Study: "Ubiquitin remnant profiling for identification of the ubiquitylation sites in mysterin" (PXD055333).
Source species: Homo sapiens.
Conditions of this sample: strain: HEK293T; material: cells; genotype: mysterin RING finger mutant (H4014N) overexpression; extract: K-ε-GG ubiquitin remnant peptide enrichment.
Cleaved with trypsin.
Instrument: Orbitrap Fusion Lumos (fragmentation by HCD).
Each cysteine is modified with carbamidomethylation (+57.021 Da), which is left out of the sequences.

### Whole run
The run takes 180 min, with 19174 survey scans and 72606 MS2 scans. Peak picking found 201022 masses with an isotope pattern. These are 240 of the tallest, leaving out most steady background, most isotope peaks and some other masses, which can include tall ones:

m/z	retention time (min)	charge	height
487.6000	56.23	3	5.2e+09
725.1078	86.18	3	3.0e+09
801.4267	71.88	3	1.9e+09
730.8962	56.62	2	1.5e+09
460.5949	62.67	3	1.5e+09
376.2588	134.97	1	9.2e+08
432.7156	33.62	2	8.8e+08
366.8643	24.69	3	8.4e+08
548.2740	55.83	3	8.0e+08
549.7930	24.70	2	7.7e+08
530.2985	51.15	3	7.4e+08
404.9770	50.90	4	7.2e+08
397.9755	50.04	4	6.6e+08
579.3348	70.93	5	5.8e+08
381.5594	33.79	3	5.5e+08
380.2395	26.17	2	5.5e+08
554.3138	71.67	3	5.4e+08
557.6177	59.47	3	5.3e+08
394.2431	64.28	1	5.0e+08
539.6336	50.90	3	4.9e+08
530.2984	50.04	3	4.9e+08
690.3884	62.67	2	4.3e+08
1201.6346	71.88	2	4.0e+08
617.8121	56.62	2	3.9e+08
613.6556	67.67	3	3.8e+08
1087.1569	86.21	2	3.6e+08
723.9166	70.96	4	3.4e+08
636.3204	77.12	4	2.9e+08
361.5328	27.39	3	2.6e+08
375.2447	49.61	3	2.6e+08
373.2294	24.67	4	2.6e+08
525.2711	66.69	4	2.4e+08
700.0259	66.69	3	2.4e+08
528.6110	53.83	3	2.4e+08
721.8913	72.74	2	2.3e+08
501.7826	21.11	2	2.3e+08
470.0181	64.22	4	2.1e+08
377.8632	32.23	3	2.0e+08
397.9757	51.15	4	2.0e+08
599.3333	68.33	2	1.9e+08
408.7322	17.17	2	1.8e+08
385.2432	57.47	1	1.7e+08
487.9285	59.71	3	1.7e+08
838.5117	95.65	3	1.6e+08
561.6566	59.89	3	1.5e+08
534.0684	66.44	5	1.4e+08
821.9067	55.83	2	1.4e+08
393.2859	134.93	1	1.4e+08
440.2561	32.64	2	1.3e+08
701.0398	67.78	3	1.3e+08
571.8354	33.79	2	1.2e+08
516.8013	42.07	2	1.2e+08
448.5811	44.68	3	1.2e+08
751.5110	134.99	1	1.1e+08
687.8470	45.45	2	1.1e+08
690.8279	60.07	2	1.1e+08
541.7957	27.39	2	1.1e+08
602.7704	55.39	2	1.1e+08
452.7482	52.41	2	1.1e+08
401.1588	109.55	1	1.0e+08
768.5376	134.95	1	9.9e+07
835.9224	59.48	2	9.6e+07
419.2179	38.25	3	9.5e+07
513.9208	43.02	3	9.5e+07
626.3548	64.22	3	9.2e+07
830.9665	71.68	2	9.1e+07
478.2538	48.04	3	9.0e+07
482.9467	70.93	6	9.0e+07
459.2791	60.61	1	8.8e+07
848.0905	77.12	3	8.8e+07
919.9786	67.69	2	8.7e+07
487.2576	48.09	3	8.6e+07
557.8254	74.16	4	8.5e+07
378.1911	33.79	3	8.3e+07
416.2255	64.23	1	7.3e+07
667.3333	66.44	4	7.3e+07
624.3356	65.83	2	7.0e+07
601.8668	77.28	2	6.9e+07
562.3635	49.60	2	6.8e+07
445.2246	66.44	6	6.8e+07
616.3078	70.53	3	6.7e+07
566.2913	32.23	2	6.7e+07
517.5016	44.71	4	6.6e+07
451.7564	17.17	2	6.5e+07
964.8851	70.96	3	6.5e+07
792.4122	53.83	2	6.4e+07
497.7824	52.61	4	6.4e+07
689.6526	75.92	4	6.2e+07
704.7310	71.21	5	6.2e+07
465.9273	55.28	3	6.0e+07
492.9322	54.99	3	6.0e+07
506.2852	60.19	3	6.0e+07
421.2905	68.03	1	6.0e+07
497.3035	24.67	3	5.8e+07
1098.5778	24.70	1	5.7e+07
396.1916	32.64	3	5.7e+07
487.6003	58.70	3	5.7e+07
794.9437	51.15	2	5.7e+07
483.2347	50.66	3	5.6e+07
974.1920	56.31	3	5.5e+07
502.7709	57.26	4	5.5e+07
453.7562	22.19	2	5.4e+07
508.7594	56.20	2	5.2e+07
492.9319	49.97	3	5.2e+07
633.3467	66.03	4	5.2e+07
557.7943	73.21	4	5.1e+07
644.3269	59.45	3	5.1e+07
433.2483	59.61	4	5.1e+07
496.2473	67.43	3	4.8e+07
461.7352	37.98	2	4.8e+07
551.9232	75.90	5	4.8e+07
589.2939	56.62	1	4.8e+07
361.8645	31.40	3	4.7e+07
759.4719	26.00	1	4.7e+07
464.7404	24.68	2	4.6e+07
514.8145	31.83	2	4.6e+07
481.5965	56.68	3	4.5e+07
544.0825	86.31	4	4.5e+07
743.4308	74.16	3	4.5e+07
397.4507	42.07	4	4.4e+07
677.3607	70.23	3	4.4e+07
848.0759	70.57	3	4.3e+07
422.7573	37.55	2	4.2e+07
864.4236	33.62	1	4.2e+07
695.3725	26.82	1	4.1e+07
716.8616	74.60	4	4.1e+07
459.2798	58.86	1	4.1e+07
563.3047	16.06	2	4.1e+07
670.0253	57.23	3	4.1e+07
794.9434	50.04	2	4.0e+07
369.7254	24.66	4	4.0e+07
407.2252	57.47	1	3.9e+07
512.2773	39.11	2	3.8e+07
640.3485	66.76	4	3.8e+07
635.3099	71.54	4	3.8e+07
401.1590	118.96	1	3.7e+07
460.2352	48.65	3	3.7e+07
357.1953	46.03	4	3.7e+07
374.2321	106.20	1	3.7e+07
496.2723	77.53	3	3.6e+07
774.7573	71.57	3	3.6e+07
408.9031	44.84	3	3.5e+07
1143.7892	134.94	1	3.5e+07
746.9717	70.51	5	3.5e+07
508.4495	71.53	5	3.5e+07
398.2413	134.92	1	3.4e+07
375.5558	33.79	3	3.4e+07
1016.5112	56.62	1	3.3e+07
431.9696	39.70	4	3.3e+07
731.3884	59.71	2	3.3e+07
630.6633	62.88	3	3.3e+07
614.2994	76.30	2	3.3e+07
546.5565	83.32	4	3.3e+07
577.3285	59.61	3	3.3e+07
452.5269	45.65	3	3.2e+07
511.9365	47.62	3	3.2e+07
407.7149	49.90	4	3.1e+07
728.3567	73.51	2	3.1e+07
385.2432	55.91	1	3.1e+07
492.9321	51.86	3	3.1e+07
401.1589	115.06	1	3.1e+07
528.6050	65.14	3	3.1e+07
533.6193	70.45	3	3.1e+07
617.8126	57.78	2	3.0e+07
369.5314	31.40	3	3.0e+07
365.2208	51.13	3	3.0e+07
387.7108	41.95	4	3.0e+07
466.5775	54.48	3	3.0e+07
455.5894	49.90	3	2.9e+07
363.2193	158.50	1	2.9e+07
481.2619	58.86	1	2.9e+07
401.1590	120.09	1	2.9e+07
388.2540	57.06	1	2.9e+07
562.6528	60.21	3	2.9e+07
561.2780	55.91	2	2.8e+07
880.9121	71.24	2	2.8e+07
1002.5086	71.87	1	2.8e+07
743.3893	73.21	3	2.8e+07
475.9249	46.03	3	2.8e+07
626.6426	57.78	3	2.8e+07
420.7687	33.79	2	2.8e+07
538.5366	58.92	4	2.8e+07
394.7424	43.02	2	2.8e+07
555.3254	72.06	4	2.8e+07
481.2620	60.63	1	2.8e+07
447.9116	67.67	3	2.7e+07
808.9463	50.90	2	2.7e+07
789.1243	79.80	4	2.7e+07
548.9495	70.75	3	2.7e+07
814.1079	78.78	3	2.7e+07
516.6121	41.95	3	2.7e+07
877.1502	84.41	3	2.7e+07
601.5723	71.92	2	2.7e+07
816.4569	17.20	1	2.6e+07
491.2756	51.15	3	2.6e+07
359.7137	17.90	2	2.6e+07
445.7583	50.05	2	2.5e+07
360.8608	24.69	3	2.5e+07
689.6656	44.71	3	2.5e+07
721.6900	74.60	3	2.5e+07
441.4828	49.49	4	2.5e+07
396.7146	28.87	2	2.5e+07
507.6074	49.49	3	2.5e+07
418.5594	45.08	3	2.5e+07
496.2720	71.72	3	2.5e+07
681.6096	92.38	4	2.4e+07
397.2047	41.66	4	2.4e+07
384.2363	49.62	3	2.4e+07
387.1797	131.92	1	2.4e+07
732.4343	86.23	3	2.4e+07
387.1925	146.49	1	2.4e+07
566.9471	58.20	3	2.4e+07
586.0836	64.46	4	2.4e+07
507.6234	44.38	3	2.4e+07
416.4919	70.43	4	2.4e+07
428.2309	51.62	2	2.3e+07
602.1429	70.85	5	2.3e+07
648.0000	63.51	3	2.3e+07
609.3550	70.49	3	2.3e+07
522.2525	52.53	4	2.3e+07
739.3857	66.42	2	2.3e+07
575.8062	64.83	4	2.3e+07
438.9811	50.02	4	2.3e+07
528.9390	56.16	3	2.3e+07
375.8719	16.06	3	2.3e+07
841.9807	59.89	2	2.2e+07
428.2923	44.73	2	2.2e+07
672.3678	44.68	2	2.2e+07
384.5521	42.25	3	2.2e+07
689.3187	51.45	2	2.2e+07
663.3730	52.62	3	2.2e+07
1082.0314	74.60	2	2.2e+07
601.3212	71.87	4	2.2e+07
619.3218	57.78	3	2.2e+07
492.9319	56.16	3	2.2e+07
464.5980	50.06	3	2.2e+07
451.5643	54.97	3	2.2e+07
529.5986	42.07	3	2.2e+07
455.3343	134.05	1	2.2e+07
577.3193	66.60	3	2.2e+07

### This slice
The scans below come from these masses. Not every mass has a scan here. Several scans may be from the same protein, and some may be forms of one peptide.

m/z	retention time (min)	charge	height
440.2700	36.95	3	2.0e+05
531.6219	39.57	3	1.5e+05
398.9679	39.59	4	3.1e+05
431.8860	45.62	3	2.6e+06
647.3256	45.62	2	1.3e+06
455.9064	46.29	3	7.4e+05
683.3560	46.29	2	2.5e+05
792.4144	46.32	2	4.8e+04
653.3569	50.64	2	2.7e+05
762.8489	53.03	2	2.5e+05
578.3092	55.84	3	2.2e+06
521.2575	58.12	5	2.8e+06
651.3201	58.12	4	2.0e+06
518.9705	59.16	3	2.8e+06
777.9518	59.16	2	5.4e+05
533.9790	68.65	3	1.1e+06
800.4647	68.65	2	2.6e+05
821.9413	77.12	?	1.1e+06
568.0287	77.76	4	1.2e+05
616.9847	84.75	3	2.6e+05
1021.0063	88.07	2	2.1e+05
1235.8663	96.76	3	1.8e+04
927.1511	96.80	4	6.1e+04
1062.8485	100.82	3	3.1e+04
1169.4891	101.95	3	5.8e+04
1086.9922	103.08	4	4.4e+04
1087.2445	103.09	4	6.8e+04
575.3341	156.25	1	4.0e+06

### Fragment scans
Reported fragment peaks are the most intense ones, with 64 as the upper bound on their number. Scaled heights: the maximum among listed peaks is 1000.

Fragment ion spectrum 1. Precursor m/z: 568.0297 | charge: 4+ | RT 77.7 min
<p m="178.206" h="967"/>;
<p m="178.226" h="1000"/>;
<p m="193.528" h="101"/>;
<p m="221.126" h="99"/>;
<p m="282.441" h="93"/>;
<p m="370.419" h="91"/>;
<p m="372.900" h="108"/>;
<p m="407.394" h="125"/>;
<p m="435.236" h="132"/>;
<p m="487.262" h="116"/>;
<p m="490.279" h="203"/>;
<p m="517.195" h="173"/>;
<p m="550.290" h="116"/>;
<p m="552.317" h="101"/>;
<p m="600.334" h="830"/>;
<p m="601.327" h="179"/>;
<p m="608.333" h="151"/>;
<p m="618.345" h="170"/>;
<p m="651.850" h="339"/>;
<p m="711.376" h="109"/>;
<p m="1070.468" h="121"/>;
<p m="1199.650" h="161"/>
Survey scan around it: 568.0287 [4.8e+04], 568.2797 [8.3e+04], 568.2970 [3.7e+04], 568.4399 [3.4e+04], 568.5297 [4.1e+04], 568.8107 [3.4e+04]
Peak labels: y4 = 490.279; y5 = 618.345; y9 = 1199.650; y9++ = 600.334; b4 = 517.195
Best candidate: HTM(ox)MFSATFPK(gg)EIQMLAR
P(correct): 30%
Next best: HTMM(ox)FSATFPK(gg)EIQMLAR, 30%
From: ATP-dependent RNA helicase DDX3X (DDX3X, O00571) (or a close relative), if the peptide is right

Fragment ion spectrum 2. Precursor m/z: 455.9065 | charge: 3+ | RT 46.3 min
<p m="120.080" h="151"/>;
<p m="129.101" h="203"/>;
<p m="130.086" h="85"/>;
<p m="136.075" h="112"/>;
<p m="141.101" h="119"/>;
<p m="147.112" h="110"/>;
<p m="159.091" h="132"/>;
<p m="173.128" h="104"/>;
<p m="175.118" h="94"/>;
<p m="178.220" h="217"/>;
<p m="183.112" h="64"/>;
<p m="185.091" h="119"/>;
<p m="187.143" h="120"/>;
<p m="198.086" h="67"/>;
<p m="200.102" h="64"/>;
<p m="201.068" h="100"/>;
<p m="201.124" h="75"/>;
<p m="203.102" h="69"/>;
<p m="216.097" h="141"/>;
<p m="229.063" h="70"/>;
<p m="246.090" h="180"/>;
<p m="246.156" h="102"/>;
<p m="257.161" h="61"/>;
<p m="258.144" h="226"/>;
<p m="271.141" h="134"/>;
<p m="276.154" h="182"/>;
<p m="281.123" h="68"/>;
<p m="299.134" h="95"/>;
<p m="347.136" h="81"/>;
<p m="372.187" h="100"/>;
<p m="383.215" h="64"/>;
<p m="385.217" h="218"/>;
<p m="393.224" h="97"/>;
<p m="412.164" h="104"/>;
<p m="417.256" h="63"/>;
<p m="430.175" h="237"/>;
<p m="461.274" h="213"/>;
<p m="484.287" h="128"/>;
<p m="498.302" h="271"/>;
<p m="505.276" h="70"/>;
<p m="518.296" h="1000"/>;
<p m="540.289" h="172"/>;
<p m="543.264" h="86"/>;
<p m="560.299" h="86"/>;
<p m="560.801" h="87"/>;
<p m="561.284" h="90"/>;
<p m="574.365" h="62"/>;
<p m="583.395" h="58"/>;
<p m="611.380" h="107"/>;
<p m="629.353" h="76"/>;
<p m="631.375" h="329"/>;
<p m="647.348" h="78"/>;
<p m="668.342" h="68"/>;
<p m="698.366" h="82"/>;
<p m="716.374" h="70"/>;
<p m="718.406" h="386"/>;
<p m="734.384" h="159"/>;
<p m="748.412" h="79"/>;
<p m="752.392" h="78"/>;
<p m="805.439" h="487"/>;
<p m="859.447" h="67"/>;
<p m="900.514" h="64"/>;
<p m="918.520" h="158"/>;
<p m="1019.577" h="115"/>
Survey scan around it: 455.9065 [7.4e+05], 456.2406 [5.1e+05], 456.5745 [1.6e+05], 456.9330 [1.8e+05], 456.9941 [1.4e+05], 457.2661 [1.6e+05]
Peak labels: y1 = 147.112; y2 = 276.154; y3 = 518.296; y4 = 631.375; y5 = 718.406; y6 = 805.439; y7 = 918.520; y8 = 1019.577; b2 = 246.090; b3 = 347.136; y1-H2O = 129.101; y1-NH3 = 130.086; y2-H2O = 258.144; y7-H2O = 900.514; b2-NH3 = 229.063; b4-H2O = 430.175; b5-H2O = 543.264; internal-LS-CO = 173.128; internal-LS-H2O = 183.112; internal-TT-H2O = 185.091; internal-NT-H2O = 198.086; internal-LS = 201.124; internal-TT = 203.102; internal-NT = 216.097; internal-K(gg)E = 372.187
Best candidate: MNTTLSSLK(gg)EK
P(correct): 99%
Next best: none close
From: Cytosolic phospholipase A2 (PLA2G4A, P47712)

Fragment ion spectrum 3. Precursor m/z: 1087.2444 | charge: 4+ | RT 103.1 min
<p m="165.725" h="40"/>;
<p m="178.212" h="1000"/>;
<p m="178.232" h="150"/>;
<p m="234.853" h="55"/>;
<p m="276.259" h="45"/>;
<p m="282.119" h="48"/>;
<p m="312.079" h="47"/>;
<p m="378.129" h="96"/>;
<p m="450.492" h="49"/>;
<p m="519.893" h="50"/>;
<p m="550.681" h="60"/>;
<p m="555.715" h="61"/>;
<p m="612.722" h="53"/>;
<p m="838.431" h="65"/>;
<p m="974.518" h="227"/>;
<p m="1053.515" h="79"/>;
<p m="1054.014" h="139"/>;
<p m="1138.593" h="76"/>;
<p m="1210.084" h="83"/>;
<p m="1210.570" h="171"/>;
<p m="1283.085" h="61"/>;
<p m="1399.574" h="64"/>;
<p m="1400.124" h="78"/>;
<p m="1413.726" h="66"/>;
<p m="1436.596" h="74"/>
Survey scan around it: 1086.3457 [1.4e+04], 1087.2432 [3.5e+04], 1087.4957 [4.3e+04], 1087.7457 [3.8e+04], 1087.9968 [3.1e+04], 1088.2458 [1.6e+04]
Peak labels: y7 = 974.518; y16++ = 1053.515; y19++ = 1210.084; b12 = 1436.596; y16++ M+1 = 1054.014
Best candidate: ETEEEKEIADFDIFDDPESPFSTFNFQYPNQAFK(gg)R selected as M+1
P(correct): 50%
Next best: ETEEEKEIADFDIFDDPESPFSTFN(deam)FQYPNQAFK(gg)R, 5%
From: Cytosolic phospholipase A2 (PLA2G4A, P47712), if the peptide is right

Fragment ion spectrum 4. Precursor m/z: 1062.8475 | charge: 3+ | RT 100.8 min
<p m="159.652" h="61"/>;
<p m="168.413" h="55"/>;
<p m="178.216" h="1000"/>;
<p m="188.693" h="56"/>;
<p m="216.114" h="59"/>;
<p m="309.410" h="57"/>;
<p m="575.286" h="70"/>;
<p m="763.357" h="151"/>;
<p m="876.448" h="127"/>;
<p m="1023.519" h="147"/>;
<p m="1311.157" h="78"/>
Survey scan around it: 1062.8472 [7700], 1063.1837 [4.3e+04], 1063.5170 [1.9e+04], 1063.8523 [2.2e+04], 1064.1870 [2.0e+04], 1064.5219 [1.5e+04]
Peak labels: y5 = 575.286; y7 = 763.357; y8 = 876.448; y9 = 1023.519
Best candidate: VTK(gg)GAFGDMLDTPDPYVELFISTTPDSR
P(correct): 60%
Next best: none close
From: Cytosolic phospholipase A2 (PLA2G4A, P47712), if the peptide is right

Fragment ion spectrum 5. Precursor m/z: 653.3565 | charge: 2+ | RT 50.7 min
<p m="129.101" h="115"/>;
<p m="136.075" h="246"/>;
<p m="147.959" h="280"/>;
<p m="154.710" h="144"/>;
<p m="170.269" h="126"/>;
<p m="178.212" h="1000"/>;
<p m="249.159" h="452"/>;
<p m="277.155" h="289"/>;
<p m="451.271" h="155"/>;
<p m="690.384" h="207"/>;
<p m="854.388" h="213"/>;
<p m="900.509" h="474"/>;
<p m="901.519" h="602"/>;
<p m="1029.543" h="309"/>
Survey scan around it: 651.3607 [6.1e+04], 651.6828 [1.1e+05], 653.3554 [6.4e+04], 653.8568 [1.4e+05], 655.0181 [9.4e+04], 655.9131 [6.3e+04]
Peak labels: y5 = 690.384; y7 = 900.509; y8 = 1029.543; b2 = 277.155; y1-H2O = 129.101; a2 = 249.159; imm(Y) = 136.075
Best candidate: IYEPLDVK(gg)SK
P(correct): 85%
Next best: none close
From: Cytosolic phospholipase A2 (PLA2G4A, P47712)

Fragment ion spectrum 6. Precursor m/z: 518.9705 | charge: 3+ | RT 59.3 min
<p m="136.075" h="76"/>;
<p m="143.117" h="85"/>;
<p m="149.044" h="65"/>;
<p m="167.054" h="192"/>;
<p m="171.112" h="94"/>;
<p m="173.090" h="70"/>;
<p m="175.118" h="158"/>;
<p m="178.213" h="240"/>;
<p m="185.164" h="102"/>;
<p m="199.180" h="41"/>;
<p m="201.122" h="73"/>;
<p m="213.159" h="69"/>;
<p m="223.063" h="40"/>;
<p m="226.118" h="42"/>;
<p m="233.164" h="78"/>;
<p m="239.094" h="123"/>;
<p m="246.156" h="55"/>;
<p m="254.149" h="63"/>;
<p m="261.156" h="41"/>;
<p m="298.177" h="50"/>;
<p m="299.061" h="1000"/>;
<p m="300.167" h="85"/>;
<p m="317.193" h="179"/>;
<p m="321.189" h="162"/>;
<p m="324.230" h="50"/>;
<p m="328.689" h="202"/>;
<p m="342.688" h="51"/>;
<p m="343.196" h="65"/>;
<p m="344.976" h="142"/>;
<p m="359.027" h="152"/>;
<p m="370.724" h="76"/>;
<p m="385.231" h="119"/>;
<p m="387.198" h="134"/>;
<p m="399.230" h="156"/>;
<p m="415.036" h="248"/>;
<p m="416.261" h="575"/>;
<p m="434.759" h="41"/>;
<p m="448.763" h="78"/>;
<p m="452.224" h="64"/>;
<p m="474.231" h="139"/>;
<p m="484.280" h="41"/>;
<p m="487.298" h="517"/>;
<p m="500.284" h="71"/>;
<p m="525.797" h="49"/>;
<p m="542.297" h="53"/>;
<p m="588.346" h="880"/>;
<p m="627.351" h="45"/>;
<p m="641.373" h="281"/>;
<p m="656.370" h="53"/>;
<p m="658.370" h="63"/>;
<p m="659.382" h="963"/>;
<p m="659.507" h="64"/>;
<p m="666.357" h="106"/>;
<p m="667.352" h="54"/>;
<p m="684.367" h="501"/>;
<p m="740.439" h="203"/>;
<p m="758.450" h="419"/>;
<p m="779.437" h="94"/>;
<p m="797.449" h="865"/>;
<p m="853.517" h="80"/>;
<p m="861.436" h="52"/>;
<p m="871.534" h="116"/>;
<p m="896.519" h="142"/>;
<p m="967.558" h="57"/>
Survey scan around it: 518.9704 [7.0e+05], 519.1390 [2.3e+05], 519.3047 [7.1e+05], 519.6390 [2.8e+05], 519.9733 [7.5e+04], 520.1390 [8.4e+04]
Peak labels: y1 = 175.118; y2 = 246.156; y3 = 317.193; y4 = 416.261; y5 = 487.298; y6 = 588.346; y7 = 659.382; y8 = 758.450; y9 = 871.534; b3 = 387.198; b4 = 474.231; b6 = 684.367; b6++ = 342.688; b7 = 797.449; b7++ = 399.230; b8 = 896.519; b8++ = 448.763; b9 = 967.558; b9++ = 484.280; y3-NH3 = 300.167; y7-H2O = 641.373; y7-H2O++ = 321.189; y8-H2O = 740.439; y8-H2O++ = 370.724; y9-H2O = 853.517; b6-H2O = 666.357; b7-H2O = 779.437; b10-H2O++ = 525.797; a6 = 656.370; internal-VA-CO = 143.117; internal-VA = 171.112; internal-AT = 173.090; internal-LV-CO = 185.164; internal-LV = 213.159; internal-SPI = 298.177; internal-PIL = 324.230; internal-VATA = 343.196
Best candidate: SGK(gg)SPILVATAVAAR
P(correct): 99%
Next best: none close
From: ATP-dependent RNA helicase DDX3X (DDX3X, O00571) (or a close relative)

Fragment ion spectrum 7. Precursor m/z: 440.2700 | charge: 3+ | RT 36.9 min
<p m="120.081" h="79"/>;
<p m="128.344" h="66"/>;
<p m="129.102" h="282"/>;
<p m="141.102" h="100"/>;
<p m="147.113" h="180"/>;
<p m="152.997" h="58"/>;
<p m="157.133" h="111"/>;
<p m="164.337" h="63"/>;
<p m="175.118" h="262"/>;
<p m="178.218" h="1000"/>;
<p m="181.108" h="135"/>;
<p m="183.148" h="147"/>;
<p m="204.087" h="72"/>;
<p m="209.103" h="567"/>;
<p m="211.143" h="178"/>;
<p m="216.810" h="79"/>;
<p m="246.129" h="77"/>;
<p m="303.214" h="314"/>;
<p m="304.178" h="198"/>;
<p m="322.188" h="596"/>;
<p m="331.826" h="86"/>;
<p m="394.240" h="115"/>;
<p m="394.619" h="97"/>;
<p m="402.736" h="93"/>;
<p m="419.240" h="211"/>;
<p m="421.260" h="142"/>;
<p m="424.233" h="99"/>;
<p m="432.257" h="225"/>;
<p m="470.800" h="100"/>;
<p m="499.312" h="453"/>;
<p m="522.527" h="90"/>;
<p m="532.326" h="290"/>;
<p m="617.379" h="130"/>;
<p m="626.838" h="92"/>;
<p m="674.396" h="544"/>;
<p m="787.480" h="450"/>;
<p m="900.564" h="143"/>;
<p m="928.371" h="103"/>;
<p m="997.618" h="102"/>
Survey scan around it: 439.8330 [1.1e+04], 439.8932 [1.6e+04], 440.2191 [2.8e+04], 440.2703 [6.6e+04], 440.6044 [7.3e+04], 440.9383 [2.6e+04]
Peak labels: y1 = 175.118; y2 = 303.214; y3 = 432.257; y4 = 674.396; y5 = 787.480; y5++ = 394.240; y6 = 900.564; y7 = 997.618; y7++ = 499.312; b2 = 209.103; b3 = 322.188; b4 = 419.240; b5 = 532.326; b3-H2O = 304.178; a2 = 181.108; internal-IP-CO = 183.148; internal-IP = 211.143
Best candidate: HAIPIIK(gg)EKR
P(correct): 99%
Next best: none close
From: ATP-dependent RNA helicase DDX3X (DDX3X, O00571)

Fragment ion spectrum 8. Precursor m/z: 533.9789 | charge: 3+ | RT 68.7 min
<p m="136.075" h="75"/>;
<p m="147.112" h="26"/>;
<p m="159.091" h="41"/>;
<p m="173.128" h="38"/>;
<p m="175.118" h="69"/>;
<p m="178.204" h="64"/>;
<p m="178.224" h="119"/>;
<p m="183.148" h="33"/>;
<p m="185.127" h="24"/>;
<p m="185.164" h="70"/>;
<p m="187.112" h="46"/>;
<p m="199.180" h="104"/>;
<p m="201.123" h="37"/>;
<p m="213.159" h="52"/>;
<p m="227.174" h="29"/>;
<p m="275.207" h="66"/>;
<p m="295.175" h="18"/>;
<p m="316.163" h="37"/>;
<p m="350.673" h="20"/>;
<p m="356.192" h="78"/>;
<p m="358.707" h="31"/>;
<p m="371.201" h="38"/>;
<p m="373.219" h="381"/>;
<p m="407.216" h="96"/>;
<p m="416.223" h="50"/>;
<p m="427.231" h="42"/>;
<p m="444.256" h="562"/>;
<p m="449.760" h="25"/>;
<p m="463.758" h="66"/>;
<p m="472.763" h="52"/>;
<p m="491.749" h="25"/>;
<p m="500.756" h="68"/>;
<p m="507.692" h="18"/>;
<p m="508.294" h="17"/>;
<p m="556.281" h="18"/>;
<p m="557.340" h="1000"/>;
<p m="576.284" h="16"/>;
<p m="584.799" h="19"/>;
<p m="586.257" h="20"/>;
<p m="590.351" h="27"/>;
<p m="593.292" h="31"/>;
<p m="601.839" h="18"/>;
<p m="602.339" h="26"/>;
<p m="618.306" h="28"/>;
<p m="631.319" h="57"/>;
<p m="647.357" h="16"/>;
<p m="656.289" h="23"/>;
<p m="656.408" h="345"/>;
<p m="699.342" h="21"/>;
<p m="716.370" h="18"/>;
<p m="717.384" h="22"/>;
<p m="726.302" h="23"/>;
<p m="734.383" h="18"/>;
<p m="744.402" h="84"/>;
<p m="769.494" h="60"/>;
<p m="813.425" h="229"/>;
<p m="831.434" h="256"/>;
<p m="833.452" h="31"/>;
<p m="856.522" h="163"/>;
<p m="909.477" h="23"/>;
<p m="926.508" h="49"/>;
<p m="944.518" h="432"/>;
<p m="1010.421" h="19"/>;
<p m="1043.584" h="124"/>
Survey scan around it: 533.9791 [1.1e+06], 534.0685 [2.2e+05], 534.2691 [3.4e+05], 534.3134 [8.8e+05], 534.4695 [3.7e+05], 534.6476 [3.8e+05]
Peak labels: y1 = 175.118; y3 = 373.219; y3++ = 187.112; y4 = 444.256; y5 = 557.340; y6 = 656.408; y7 = 769.494; y8 = 856.522; b2 = 371.201; b4 = 631.319; b4++ = 316.163; b5 = 744.402; b6 = 831.434; b6++ = 416.223; b7 = 944.518; b7++ = 472.763; b8 = 1043.584; y3-NH3 = 356.192; y4-NH3 = 427.231; b6-H2O = 813.425; b6-H2O++ = 407.216; b7-H2O = 926.508; b7-H2O++ = 463.758; internal-IS-CO = 173.128; internal-LA = 185.127; internal-LV-CO = 185.164; internal-IS = 201.123; internal-LV = 213.159; imm(Y) = 136.075
Best candidate: K(gg)QYPISLVLAPTR
P(correct): 99%
Next best: none close
From: ATP-dependent RNA helicase DDX3X (DDX3X, O00571) (or a close relative)

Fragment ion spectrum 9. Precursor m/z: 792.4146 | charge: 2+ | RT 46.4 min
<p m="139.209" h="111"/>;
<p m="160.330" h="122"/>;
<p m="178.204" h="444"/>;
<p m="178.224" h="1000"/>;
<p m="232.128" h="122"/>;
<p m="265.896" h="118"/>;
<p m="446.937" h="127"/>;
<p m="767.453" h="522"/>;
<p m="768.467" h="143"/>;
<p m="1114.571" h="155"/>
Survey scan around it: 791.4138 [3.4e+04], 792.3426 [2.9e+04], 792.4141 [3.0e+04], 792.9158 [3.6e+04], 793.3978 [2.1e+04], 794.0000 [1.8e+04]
Peak labels: y6 = 767.453; y9 = 1114.571
Best candidate: IVEQDTMPPK(gg)GVR
P(correct): 60%
Next best: none close
From: ATP-dependent RNA helicase DDX3X (DDX3X, O00571) (or a close relative), if the peptide is right

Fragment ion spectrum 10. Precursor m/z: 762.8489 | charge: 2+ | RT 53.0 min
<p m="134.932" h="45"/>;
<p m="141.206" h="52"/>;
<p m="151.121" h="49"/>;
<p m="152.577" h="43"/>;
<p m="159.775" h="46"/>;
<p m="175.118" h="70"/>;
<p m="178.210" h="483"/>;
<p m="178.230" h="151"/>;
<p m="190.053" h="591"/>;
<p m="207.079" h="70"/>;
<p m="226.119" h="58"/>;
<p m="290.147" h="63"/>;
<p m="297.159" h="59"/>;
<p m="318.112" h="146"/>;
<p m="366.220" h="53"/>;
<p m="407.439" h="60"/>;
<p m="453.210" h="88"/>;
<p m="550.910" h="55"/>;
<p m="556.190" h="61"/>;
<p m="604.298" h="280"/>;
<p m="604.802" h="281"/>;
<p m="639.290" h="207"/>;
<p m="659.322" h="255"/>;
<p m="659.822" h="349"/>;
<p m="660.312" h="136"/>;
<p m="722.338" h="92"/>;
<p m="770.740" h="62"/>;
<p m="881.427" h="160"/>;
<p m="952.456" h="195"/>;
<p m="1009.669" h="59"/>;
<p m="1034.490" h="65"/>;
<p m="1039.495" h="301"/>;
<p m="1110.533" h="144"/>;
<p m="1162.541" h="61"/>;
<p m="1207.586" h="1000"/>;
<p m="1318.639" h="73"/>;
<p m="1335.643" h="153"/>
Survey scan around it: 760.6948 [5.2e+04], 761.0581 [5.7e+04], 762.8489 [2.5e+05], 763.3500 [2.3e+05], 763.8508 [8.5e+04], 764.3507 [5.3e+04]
Peak labels: y1 = 175.118; y2 = 290.147; y3 = 453.210; y4 = 639.290; y5 = 881.427; y6 = 952.456; y7 = 1039.495; y8 = 1110.533; y9 = 1207.586; y9++ = 604.298; y10 = 1335.643; b1 = 190.053; b2 = 318.112; y10-H2O++ = 659.322; y10-NH3++ = 659.822; internal-QP = 226.119; internal-QPA = 297.159; y9++ M+1 = 604.802
Best candidate: (ac)-M(ox)QPASAK(gg)WYDR
P(correct): 99%
Next best: none close
From: Prostaglandin E synthase 3 (PTGES3, Q15185)

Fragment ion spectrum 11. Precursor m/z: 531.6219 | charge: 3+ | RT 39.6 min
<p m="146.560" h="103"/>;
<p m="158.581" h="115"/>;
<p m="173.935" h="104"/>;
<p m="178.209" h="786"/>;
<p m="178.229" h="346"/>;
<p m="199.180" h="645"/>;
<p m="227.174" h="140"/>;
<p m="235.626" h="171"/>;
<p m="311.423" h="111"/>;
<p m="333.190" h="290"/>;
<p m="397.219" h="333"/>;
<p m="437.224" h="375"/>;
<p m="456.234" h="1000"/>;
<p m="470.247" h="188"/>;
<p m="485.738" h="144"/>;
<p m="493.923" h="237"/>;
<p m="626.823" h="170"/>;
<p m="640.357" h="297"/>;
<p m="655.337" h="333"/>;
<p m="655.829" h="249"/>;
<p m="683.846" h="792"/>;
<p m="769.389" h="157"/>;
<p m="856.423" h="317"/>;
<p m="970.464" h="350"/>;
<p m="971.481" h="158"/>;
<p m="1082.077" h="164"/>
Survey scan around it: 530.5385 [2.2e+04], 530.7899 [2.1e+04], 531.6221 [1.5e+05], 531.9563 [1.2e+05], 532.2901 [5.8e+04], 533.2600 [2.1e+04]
Peak labels: y3 = 333.190; y4 = 470.247; y4++ = 235.626; y6 = 640.357; y7 = 769.389; y8 = 856.423; y9 = 970.464; y9++ = 485.738; y11++ = 655.337; y11+++ = 437.224; y12++ = 683.846; y12+++ = 456.234; y13+++ = 493.923; b2 = 227.174; a2 = 199.180; internal-GPK(gg) = 397.219
Best candidate: LLGPK(gg)NSEGLHSAR
P(correct): 99%
Next best: none close
From: Cytosolic phospholipase A2 (PLA2G4A, P47712)

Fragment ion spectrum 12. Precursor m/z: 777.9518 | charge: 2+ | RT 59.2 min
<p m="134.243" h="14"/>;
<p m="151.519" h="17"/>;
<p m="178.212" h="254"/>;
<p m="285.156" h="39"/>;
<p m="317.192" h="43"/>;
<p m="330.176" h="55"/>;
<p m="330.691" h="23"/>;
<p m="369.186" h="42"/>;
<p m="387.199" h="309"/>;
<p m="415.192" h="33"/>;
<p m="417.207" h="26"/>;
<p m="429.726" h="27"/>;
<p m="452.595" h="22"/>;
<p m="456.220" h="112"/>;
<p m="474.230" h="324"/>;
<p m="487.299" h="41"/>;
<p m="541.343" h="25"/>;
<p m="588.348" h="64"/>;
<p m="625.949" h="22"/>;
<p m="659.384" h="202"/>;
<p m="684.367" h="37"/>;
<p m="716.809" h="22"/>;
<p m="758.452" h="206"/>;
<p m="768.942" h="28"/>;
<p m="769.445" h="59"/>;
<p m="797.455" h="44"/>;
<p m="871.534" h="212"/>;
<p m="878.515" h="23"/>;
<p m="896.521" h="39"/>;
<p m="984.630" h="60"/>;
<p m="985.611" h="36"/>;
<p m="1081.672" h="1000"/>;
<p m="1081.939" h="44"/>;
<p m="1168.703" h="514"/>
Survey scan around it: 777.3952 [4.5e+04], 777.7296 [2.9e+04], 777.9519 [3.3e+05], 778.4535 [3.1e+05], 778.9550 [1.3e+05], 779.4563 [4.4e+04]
Same neutral mass as scan 6, in a different charge state and at about the same time. The peaks in common include that scan's b7, b8, y3, y5, y6, y7, y8 and y9.
Peak labels: y3 = 317.192; y5 = 487.299; y6 = 588.348; y7 = 659.384; y8 = 758.452; y9 = 871.534; y10 = 984.630; y11 = 1081.672; y11++ = 541.343; y12 = 1168.703; b3 = 387.199; b4 = 474.230; b6 = 684.367; b7 = 797.455; b8 = 896.521; b3-H2O = 369.186; b4-H2O = 456.220; b8-H2O = 878.515; parent-H2O++ = 768.942; parent-NH3++ = 769.445; internal-K(gg)S = 330.176
Best candidate: SGK(gg)SPILVATAVAAR
P(correct): 99%
Next best: none close
From: ATP-dependent RNA helicase DDX3X (DDX3X, O00571) (or a close relative)

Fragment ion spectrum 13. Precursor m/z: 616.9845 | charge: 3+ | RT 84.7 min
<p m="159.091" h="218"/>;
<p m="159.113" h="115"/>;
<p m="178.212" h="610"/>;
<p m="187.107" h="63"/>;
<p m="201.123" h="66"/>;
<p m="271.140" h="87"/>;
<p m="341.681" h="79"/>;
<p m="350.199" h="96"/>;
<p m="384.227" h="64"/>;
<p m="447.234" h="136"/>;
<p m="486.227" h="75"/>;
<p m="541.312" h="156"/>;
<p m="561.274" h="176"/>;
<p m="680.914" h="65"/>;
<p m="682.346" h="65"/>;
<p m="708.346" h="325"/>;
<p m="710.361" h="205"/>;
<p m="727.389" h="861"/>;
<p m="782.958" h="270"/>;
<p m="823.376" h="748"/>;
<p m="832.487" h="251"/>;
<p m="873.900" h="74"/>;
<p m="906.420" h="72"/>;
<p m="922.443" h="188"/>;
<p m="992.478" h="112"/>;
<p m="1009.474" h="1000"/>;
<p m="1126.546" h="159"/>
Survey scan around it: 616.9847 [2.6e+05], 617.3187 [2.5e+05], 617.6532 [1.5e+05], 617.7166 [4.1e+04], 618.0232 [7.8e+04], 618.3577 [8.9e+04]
Peak labels: y3 = 447.234; y4 = 561.274; y5 = 708.346; y6 = 823.376; y7 = 922.443; y8 = 1009.474; b4 = 541.312; b5 = 727.389; b5-NH3 = 710.361; internal-SV-CO = 159.113; internal-SV = 187.107; internal-LS = 201.123; imm(W) = 159.091
Best candidate: AK(gg)LNWLSVDFNNWK
P(correct): 99%
Next best: none close
From: Prostaglandin E synthase 3 (PTGES3, Q15185)

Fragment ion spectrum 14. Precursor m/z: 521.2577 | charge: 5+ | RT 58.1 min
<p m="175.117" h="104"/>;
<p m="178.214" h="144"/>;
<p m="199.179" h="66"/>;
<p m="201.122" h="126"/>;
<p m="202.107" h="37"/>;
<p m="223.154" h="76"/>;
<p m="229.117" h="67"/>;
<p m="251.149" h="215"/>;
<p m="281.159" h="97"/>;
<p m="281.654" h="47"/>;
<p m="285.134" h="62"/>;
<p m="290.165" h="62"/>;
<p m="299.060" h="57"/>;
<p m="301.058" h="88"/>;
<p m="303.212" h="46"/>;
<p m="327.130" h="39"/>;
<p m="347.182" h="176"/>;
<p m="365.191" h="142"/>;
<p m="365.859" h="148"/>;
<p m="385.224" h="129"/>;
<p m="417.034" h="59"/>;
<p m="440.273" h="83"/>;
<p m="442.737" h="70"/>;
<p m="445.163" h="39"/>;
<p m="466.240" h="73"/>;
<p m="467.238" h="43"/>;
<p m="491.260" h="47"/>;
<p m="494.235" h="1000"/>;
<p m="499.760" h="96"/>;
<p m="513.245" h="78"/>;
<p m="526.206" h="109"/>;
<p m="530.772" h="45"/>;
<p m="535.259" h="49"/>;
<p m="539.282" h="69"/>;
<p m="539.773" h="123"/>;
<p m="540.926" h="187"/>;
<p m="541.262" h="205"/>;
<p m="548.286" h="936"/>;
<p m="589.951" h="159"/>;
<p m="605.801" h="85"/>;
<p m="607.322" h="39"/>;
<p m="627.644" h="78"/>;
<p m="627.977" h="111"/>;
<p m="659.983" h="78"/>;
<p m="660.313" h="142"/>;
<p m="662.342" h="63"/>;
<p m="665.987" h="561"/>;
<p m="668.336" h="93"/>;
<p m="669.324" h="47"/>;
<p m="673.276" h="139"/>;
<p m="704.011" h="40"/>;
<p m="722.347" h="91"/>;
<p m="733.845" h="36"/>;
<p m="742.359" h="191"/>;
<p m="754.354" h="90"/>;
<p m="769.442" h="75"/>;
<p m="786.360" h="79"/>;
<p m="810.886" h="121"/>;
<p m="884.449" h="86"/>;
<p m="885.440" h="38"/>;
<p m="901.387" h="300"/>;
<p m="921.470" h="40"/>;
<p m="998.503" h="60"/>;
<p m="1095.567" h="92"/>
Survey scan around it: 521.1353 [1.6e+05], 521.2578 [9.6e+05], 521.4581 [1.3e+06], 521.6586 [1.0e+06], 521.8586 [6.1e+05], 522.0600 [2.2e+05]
Peak labels: y1 = 175.117; y2 = 303.212; y3 = 440.273; y5 = 769.442; y5++ = 385.224; y6++ = 442.737; y7 = 998.503; y7++ = 499.760; y8 = 1095.567; y8++ = 548.286; y8+++ = 365.859; y9++ = 605.801; y10++ = 662.342; y11++ = 742.359; y12++ = 810.886; y12+++ = 540.926; y13+++ = 589.951; y14+++ = 627.644; y15+++ = 665.987; b2 = 251.149; b3 = 365.191; b4 = 494.235; b5 = 607.322; b6 = 722.347; b12++ = 754.354; y8-H2O++ = 539.282; y8-NH3++ = 539.773; y11-NH3++ = 733.845; b3-H2O = 347.182; a2 = 223.154; a4 = 466.240; internal-ID-CO = 201.122; internal-ID = 229.117; internal-FH = 285.134; internal-DPN = 327.130; internal-FHC = 445.163; internal-SK(gg)H = 467.238; internal-DLFH = 513.245; internal-HCID = 526.206; y12+++ M+1 = 541.262; y14+++ M+1 = 627.977
Best candidate: HLNEIDLFHCIDPNDSK(gg)HKR
P(correct): 99%
Next best: none close
From: Prostaglandin E synthase 3 (PTGES3, Q15185)

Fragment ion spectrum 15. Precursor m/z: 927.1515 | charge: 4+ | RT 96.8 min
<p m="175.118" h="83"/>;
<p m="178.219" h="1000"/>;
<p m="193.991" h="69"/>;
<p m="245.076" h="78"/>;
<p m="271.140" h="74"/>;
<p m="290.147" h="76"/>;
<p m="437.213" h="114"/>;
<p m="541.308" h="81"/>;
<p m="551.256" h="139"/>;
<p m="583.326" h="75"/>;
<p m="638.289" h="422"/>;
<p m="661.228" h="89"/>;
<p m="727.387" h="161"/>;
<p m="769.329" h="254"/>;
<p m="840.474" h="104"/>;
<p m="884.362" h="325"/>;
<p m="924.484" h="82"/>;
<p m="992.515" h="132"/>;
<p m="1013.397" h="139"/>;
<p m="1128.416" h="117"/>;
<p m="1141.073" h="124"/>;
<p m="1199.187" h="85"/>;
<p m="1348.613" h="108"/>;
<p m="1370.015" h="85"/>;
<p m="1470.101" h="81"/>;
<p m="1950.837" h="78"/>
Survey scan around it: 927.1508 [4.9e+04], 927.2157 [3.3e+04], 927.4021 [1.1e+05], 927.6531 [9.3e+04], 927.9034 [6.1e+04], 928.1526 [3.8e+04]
Peak labels: y1 = 175.118; y2 = 290.147; y3 = 437.213; y4 = 551.256; y5 = 638.289; y6 = 769.329; y7 = 884.362; y8 = 1013.397; y9 = 1128.416; b4 = 541.308; b5 = 727.387; b6 = 840.474; internal-ED = 245.076
Best candidate: AK(gg)LNWLSVDFNNWKDWEDDSDEDMSNFDR
P(correct): 90%
Next best: none close
From: Prostaglandin E synthase 3 (PTGES3, Q15185)

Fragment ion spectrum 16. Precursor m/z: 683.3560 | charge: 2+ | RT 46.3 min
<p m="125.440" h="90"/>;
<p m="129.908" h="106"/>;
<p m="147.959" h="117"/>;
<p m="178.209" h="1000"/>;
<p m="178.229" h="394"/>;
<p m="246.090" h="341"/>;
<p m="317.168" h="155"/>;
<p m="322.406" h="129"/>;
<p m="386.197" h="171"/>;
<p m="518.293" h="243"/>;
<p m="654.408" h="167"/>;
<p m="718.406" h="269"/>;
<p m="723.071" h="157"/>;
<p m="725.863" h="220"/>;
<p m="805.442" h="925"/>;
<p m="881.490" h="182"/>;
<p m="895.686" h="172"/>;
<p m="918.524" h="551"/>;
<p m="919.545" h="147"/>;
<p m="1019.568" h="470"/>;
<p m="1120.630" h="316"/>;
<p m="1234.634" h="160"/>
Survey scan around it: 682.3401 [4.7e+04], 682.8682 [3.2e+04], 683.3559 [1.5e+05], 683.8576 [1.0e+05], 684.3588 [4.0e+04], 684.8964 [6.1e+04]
The same neutral mass as scan 2, in a different charge state and at about the same time. The peaks in common include that scan's b2, y3, y5, y6, y7 and y8.
Peak labels: y3 = 518.293; y5 = 718.406; y6 = 805.442; y7 = 918.524; y8 = 1019.568; y9 = 1120.630; b2 = 246.090
Best candidate: MNTTLSSLK(gg)EK
P(correct): 75%
Next best: MNTTLSSLKEK(gg), 25%
From: Cytosolic phospholipase A2 (PLA2G4A, P47712)

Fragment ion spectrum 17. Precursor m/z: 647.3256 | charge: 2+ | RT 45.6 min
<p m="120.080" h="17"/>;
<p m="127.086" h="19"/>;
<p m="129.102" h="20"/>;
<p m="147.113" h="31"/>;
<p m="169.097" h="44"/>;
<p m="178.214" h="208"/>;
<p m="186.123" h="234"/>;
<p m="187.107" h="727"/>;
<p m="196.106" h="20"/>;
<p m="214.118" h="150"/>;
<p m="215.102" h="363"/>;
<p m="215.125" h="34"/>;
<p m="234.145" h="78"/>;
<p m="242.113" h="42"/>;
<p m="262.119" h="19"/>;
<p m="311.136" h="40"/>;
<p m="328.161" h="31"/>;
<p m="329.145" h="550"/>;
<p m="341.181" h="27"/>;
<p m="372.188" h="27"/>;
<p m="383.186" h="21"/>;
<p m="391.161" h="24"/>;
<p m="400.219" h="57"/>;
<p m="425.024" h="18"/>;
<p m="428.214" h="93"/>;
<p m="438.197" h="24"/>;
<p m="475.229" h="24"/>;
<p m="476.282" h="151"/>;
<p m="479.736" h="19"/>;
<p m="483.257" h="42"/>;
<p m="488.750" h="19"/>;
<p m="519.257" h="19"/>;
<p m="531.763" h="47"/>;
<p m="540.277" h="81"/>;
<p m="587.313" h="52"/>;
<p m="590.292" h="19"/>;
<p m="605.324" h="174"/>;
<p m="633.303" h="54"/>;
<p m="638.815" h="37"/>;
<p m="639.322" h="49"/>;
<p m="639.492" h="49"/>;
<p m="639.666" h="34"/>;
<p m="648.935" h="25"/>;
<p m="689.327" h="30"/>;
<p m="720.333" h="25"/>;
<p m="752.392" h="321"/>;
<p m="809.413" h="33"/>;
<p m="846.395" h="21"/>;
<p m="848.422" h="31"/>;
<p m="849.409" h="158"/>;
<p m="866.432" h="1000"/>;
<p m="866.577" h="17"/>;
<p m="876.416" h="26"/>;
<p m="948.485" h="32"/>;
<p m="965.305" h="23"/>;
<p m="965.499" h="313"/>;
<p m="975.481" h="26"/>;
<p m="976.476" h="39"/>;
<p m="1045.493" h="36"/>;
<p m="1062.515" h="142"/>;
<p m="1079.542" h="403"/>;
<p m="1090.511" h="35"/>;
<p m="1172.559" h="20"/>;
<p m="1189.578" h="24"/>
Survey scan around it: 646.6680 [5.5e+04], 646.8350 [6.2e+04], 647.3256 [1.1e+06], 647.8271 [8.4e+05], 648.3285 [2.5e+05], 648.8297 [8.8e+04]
Peak labels: y1 = 147.113; y2 = 234.145; y3 = 476.282; y4 = 605.324; y5 = 752.392; y6 = 866.432; y7 = 965.499; y7++ = 483.257; y8 = 1079.542; y8++ = 540.277; b2 = 215.102; b3 = 329.145; b4 = 428.214; b6 = 689.327; y1-H2O = 129.102; y4-H2O = 587.313; y6-H2O = 848.422; y6-NH3 = 849.409; y7-NH3 = 948.485; y8-NH3 = 1062.515; y8-NH3++ = 531.763; b3-H2O = 311.136; a2 = 187.107; a4 = 400.219; parent-NH3++ = 638.815; internal-VN-CO = 186.123; internal-VN = 214.118; internal-NF = 262.119; internal-NVN = 328.161; internal-EK(gg) = 372.188; internal-NFE = 391.161; internal-NVNF = 475.229; internal-FEK(gg) = 519.257; internal-NFEK(gg) = 633.303; imm(F) = 120.080; parent-NH3++ M+1 = 639.322
Best candidate: DVNVNFEK(gg)SK
P(correct): 99%
Next best: none close
From: Prostaglandin E synthase 3 (PTGES3, Q15185)

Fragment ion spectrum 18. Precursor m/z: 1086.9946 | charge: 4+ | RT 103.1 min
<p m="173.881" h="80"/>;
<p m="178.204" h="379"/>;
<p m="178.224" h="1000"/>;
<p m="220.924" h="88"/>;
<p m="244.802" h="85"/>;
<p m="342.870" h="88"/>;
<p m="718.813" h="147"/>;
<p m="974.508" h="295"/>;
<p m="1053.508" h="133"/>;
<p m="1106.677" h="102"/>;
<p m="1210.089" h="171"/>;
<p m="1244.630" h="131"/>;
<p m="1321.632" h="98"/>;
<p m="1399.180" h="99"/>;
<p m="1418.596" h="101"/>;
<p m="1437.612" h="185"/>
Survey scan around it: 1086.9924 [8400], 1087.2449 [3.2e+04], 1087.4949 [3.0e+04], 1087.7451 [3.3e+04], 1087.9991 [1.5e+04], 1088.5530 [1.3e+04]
Peak labels: y7 = 974.508; y16++ = 1053.508; y19++ = 1210.089; b12++ = 718.813; b12-H2O = 1418.596
Best candidate: ETEEEKEIADFDIFDDPESPFSTFNFQYPNQAFK(gg)R
P(correct): 60%
Next best: none close
From: Cytosolic phospholipase A2 (PLA2G4A, P47712), if the peptide is right

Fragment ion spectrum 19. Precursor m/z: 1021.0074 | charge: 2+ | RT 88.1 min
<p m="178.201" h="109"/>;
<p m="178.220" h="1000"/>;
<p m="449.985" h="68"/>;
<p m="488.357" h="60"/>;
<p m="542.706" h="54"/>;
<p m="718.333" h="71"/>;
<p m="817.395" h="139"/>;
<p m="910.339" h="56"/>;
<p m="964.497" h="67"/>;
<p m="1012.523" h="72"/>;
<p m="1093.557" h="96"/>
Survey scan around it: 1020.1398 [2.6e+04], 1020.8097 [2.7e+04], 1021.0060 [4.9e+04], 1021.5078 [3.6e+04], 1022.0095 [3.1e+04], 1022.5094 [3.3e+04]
Peak labels: y6 = 718.333; y7 = 817.395; y9 = 1093.557
Best candidate: IGLDFCK(gg)YLVLDEADR
P(correct): 60%
Next best: none close
From: ATP-dependent RNA helicase DDX3X (DDX3X, O00571) (or a close relative), if the peptide is right

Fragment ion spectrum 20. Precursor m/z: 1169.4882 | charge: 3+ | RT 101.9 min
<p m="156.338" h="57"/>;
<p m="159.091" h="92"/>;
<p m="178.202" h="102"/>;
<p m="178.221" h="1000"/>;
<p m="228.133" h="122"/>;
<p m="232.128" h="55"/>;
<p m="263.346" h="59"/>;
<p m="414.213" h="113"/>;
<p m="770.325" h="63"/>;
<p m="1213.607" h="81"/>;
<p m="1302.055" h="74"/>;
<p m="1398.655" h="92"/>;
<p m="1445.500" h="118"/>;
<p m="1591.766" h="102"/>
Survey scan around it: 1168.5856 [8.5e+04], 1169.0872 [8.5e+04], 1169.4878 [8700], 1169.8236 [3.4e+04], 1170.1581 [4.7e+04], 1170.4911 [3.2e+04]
Peak labels: y12 = 1445.500; b2 = 228.133; b3 = 414.213; imm(W) = 159.091
Best candidate: LNWLSVDFNNWK(gg)DWEDDSDEDMSNFDR
P(correct): 60%
Next best: none close
From: Prostaglandin E synthase 3 (PTGES3, Q15185), if the peptide is right

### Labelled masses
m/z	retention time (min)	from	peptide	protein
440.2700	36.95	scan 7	HAIPIIK(gg)EKR	DDX3X
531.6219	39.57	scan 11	LLGPK(gg)NSEGLHSAR	PLA2G4A
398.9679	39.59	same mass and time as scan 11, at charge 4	LLGPK(gg)NSEGLHSAR	PLA2G4A
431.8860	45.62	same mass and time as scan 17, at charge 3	DVNVNFEK(gg)SK	PTGES3
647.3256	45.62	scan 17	DVNVNFEK(gg)SK	PTGES3
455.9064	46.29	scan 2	MNTTLSSLK(gg)EK	PLA2G4A
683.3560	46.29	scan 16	MNTTLSSLK(gg)EK (site uncertain)	PLA2G4A
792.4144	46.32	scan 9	IVEQDTMPPK(gg)GVR (uncertain)	DDX3X (or a close relative), if the peptide is right
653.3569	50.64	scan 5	IYEPLDVK(gg)SK	PLA2G4A
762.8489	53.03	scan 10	(ac)-M(ox)QPASAK(gg)WYDR	PTGES3
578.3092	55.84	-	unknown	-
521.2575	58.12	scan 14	HLNEIDLFHCIDPNDSK(gg)HKR	PTGES3
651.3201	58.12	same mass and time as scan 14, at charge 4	HLNEIDLFHCIDPNDSK(gg)HKR	PTGES3
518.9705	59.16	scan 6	SGK(gg)SPILVATAVAAR	DDX3X (or a close relative)
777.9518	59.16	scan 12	SGK(gg)SPILVATAVAAR	DDX3X (or a close relative)
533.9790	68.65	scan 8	K(gg)QYPISLVLAPTR	DDX3X (or a close relative)
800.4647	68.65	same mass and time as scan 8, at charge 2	K(gg)QYPISLVLAPTR	DDX3X (or a close relative)
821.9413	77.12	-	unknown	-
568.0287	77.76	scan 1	HTM(ox)MFSATFPK(gg)EIQMLAR (only a guess)	DDX3X (or a close relative), if the peptide is right
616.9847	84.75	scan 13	AK(gg)LNWLSVDFNNWK	PTGES3
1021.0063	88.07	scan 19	IGLDFCK(gg)YLVLDEADR (uncertain)	DDX3X (or a close relative), if the peptide is right
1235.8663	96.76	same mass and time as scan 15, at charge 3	AK(gg)LNWLSVDFNNWKDWEDDSDEDMSNFDR	PTGES3
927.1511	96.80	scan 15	AK(gg)LNWLSVDFNNWKDWEDDSDEDMSNFDR	PTGES3
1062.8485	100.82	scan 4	VTK(gg)GAFGDMLDTPDPYVELFISTTPDSR (uncertain)	PLA2G4A, if the peptide is right
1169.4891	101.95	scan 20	LNWLSVDFNNWK(gg)DWEDDSDEDMSNFDR (uncertain)	PTGES3, if the peptide is right
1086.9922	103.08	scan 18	ETEEEKEIADFDIFDDPESPFSTFNFQYPNQAFK(gg)R (uncertain)	PLA2G4A, if the peptide is right
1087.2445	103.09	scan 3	ETEEEKEIADFDIFDDPESPFSTFNFQYPNQAFK(gg)R selected as M+1 (uncertain)	PLA2G4A, if the peptide is right
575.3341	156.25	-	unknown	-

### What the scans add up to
- Scans 2, 5, 11 and 16: 3 peptides of Cytosolic phospholipase A2 (PLA2G4A, P47712). These scans cover residues 172-185, 308-318 and 534-543 of its 749 residues. Scans 3, 4 and 18 may belong here too.
- Scans 6, 7, 8 and 12: 3 peptides of ATP-dependent RNA helicase DDX3X (DDX3X, O00571). These scans cover residues 209-218, 264-276 and 489-503 of its 662 residues. 2 of the peptides could also come from a close relative. Scans 1, 9 and 19 may belong here too.
- Scans 10, 13, 14, 15 and 17: 5 peptides of Prostaglandin E synthase 3 (PTGES3, Q15185). These scans cover residues 1-11, 26-35, 49-68 and 94-122 of its 160 residues. Scan 20 may belong here too.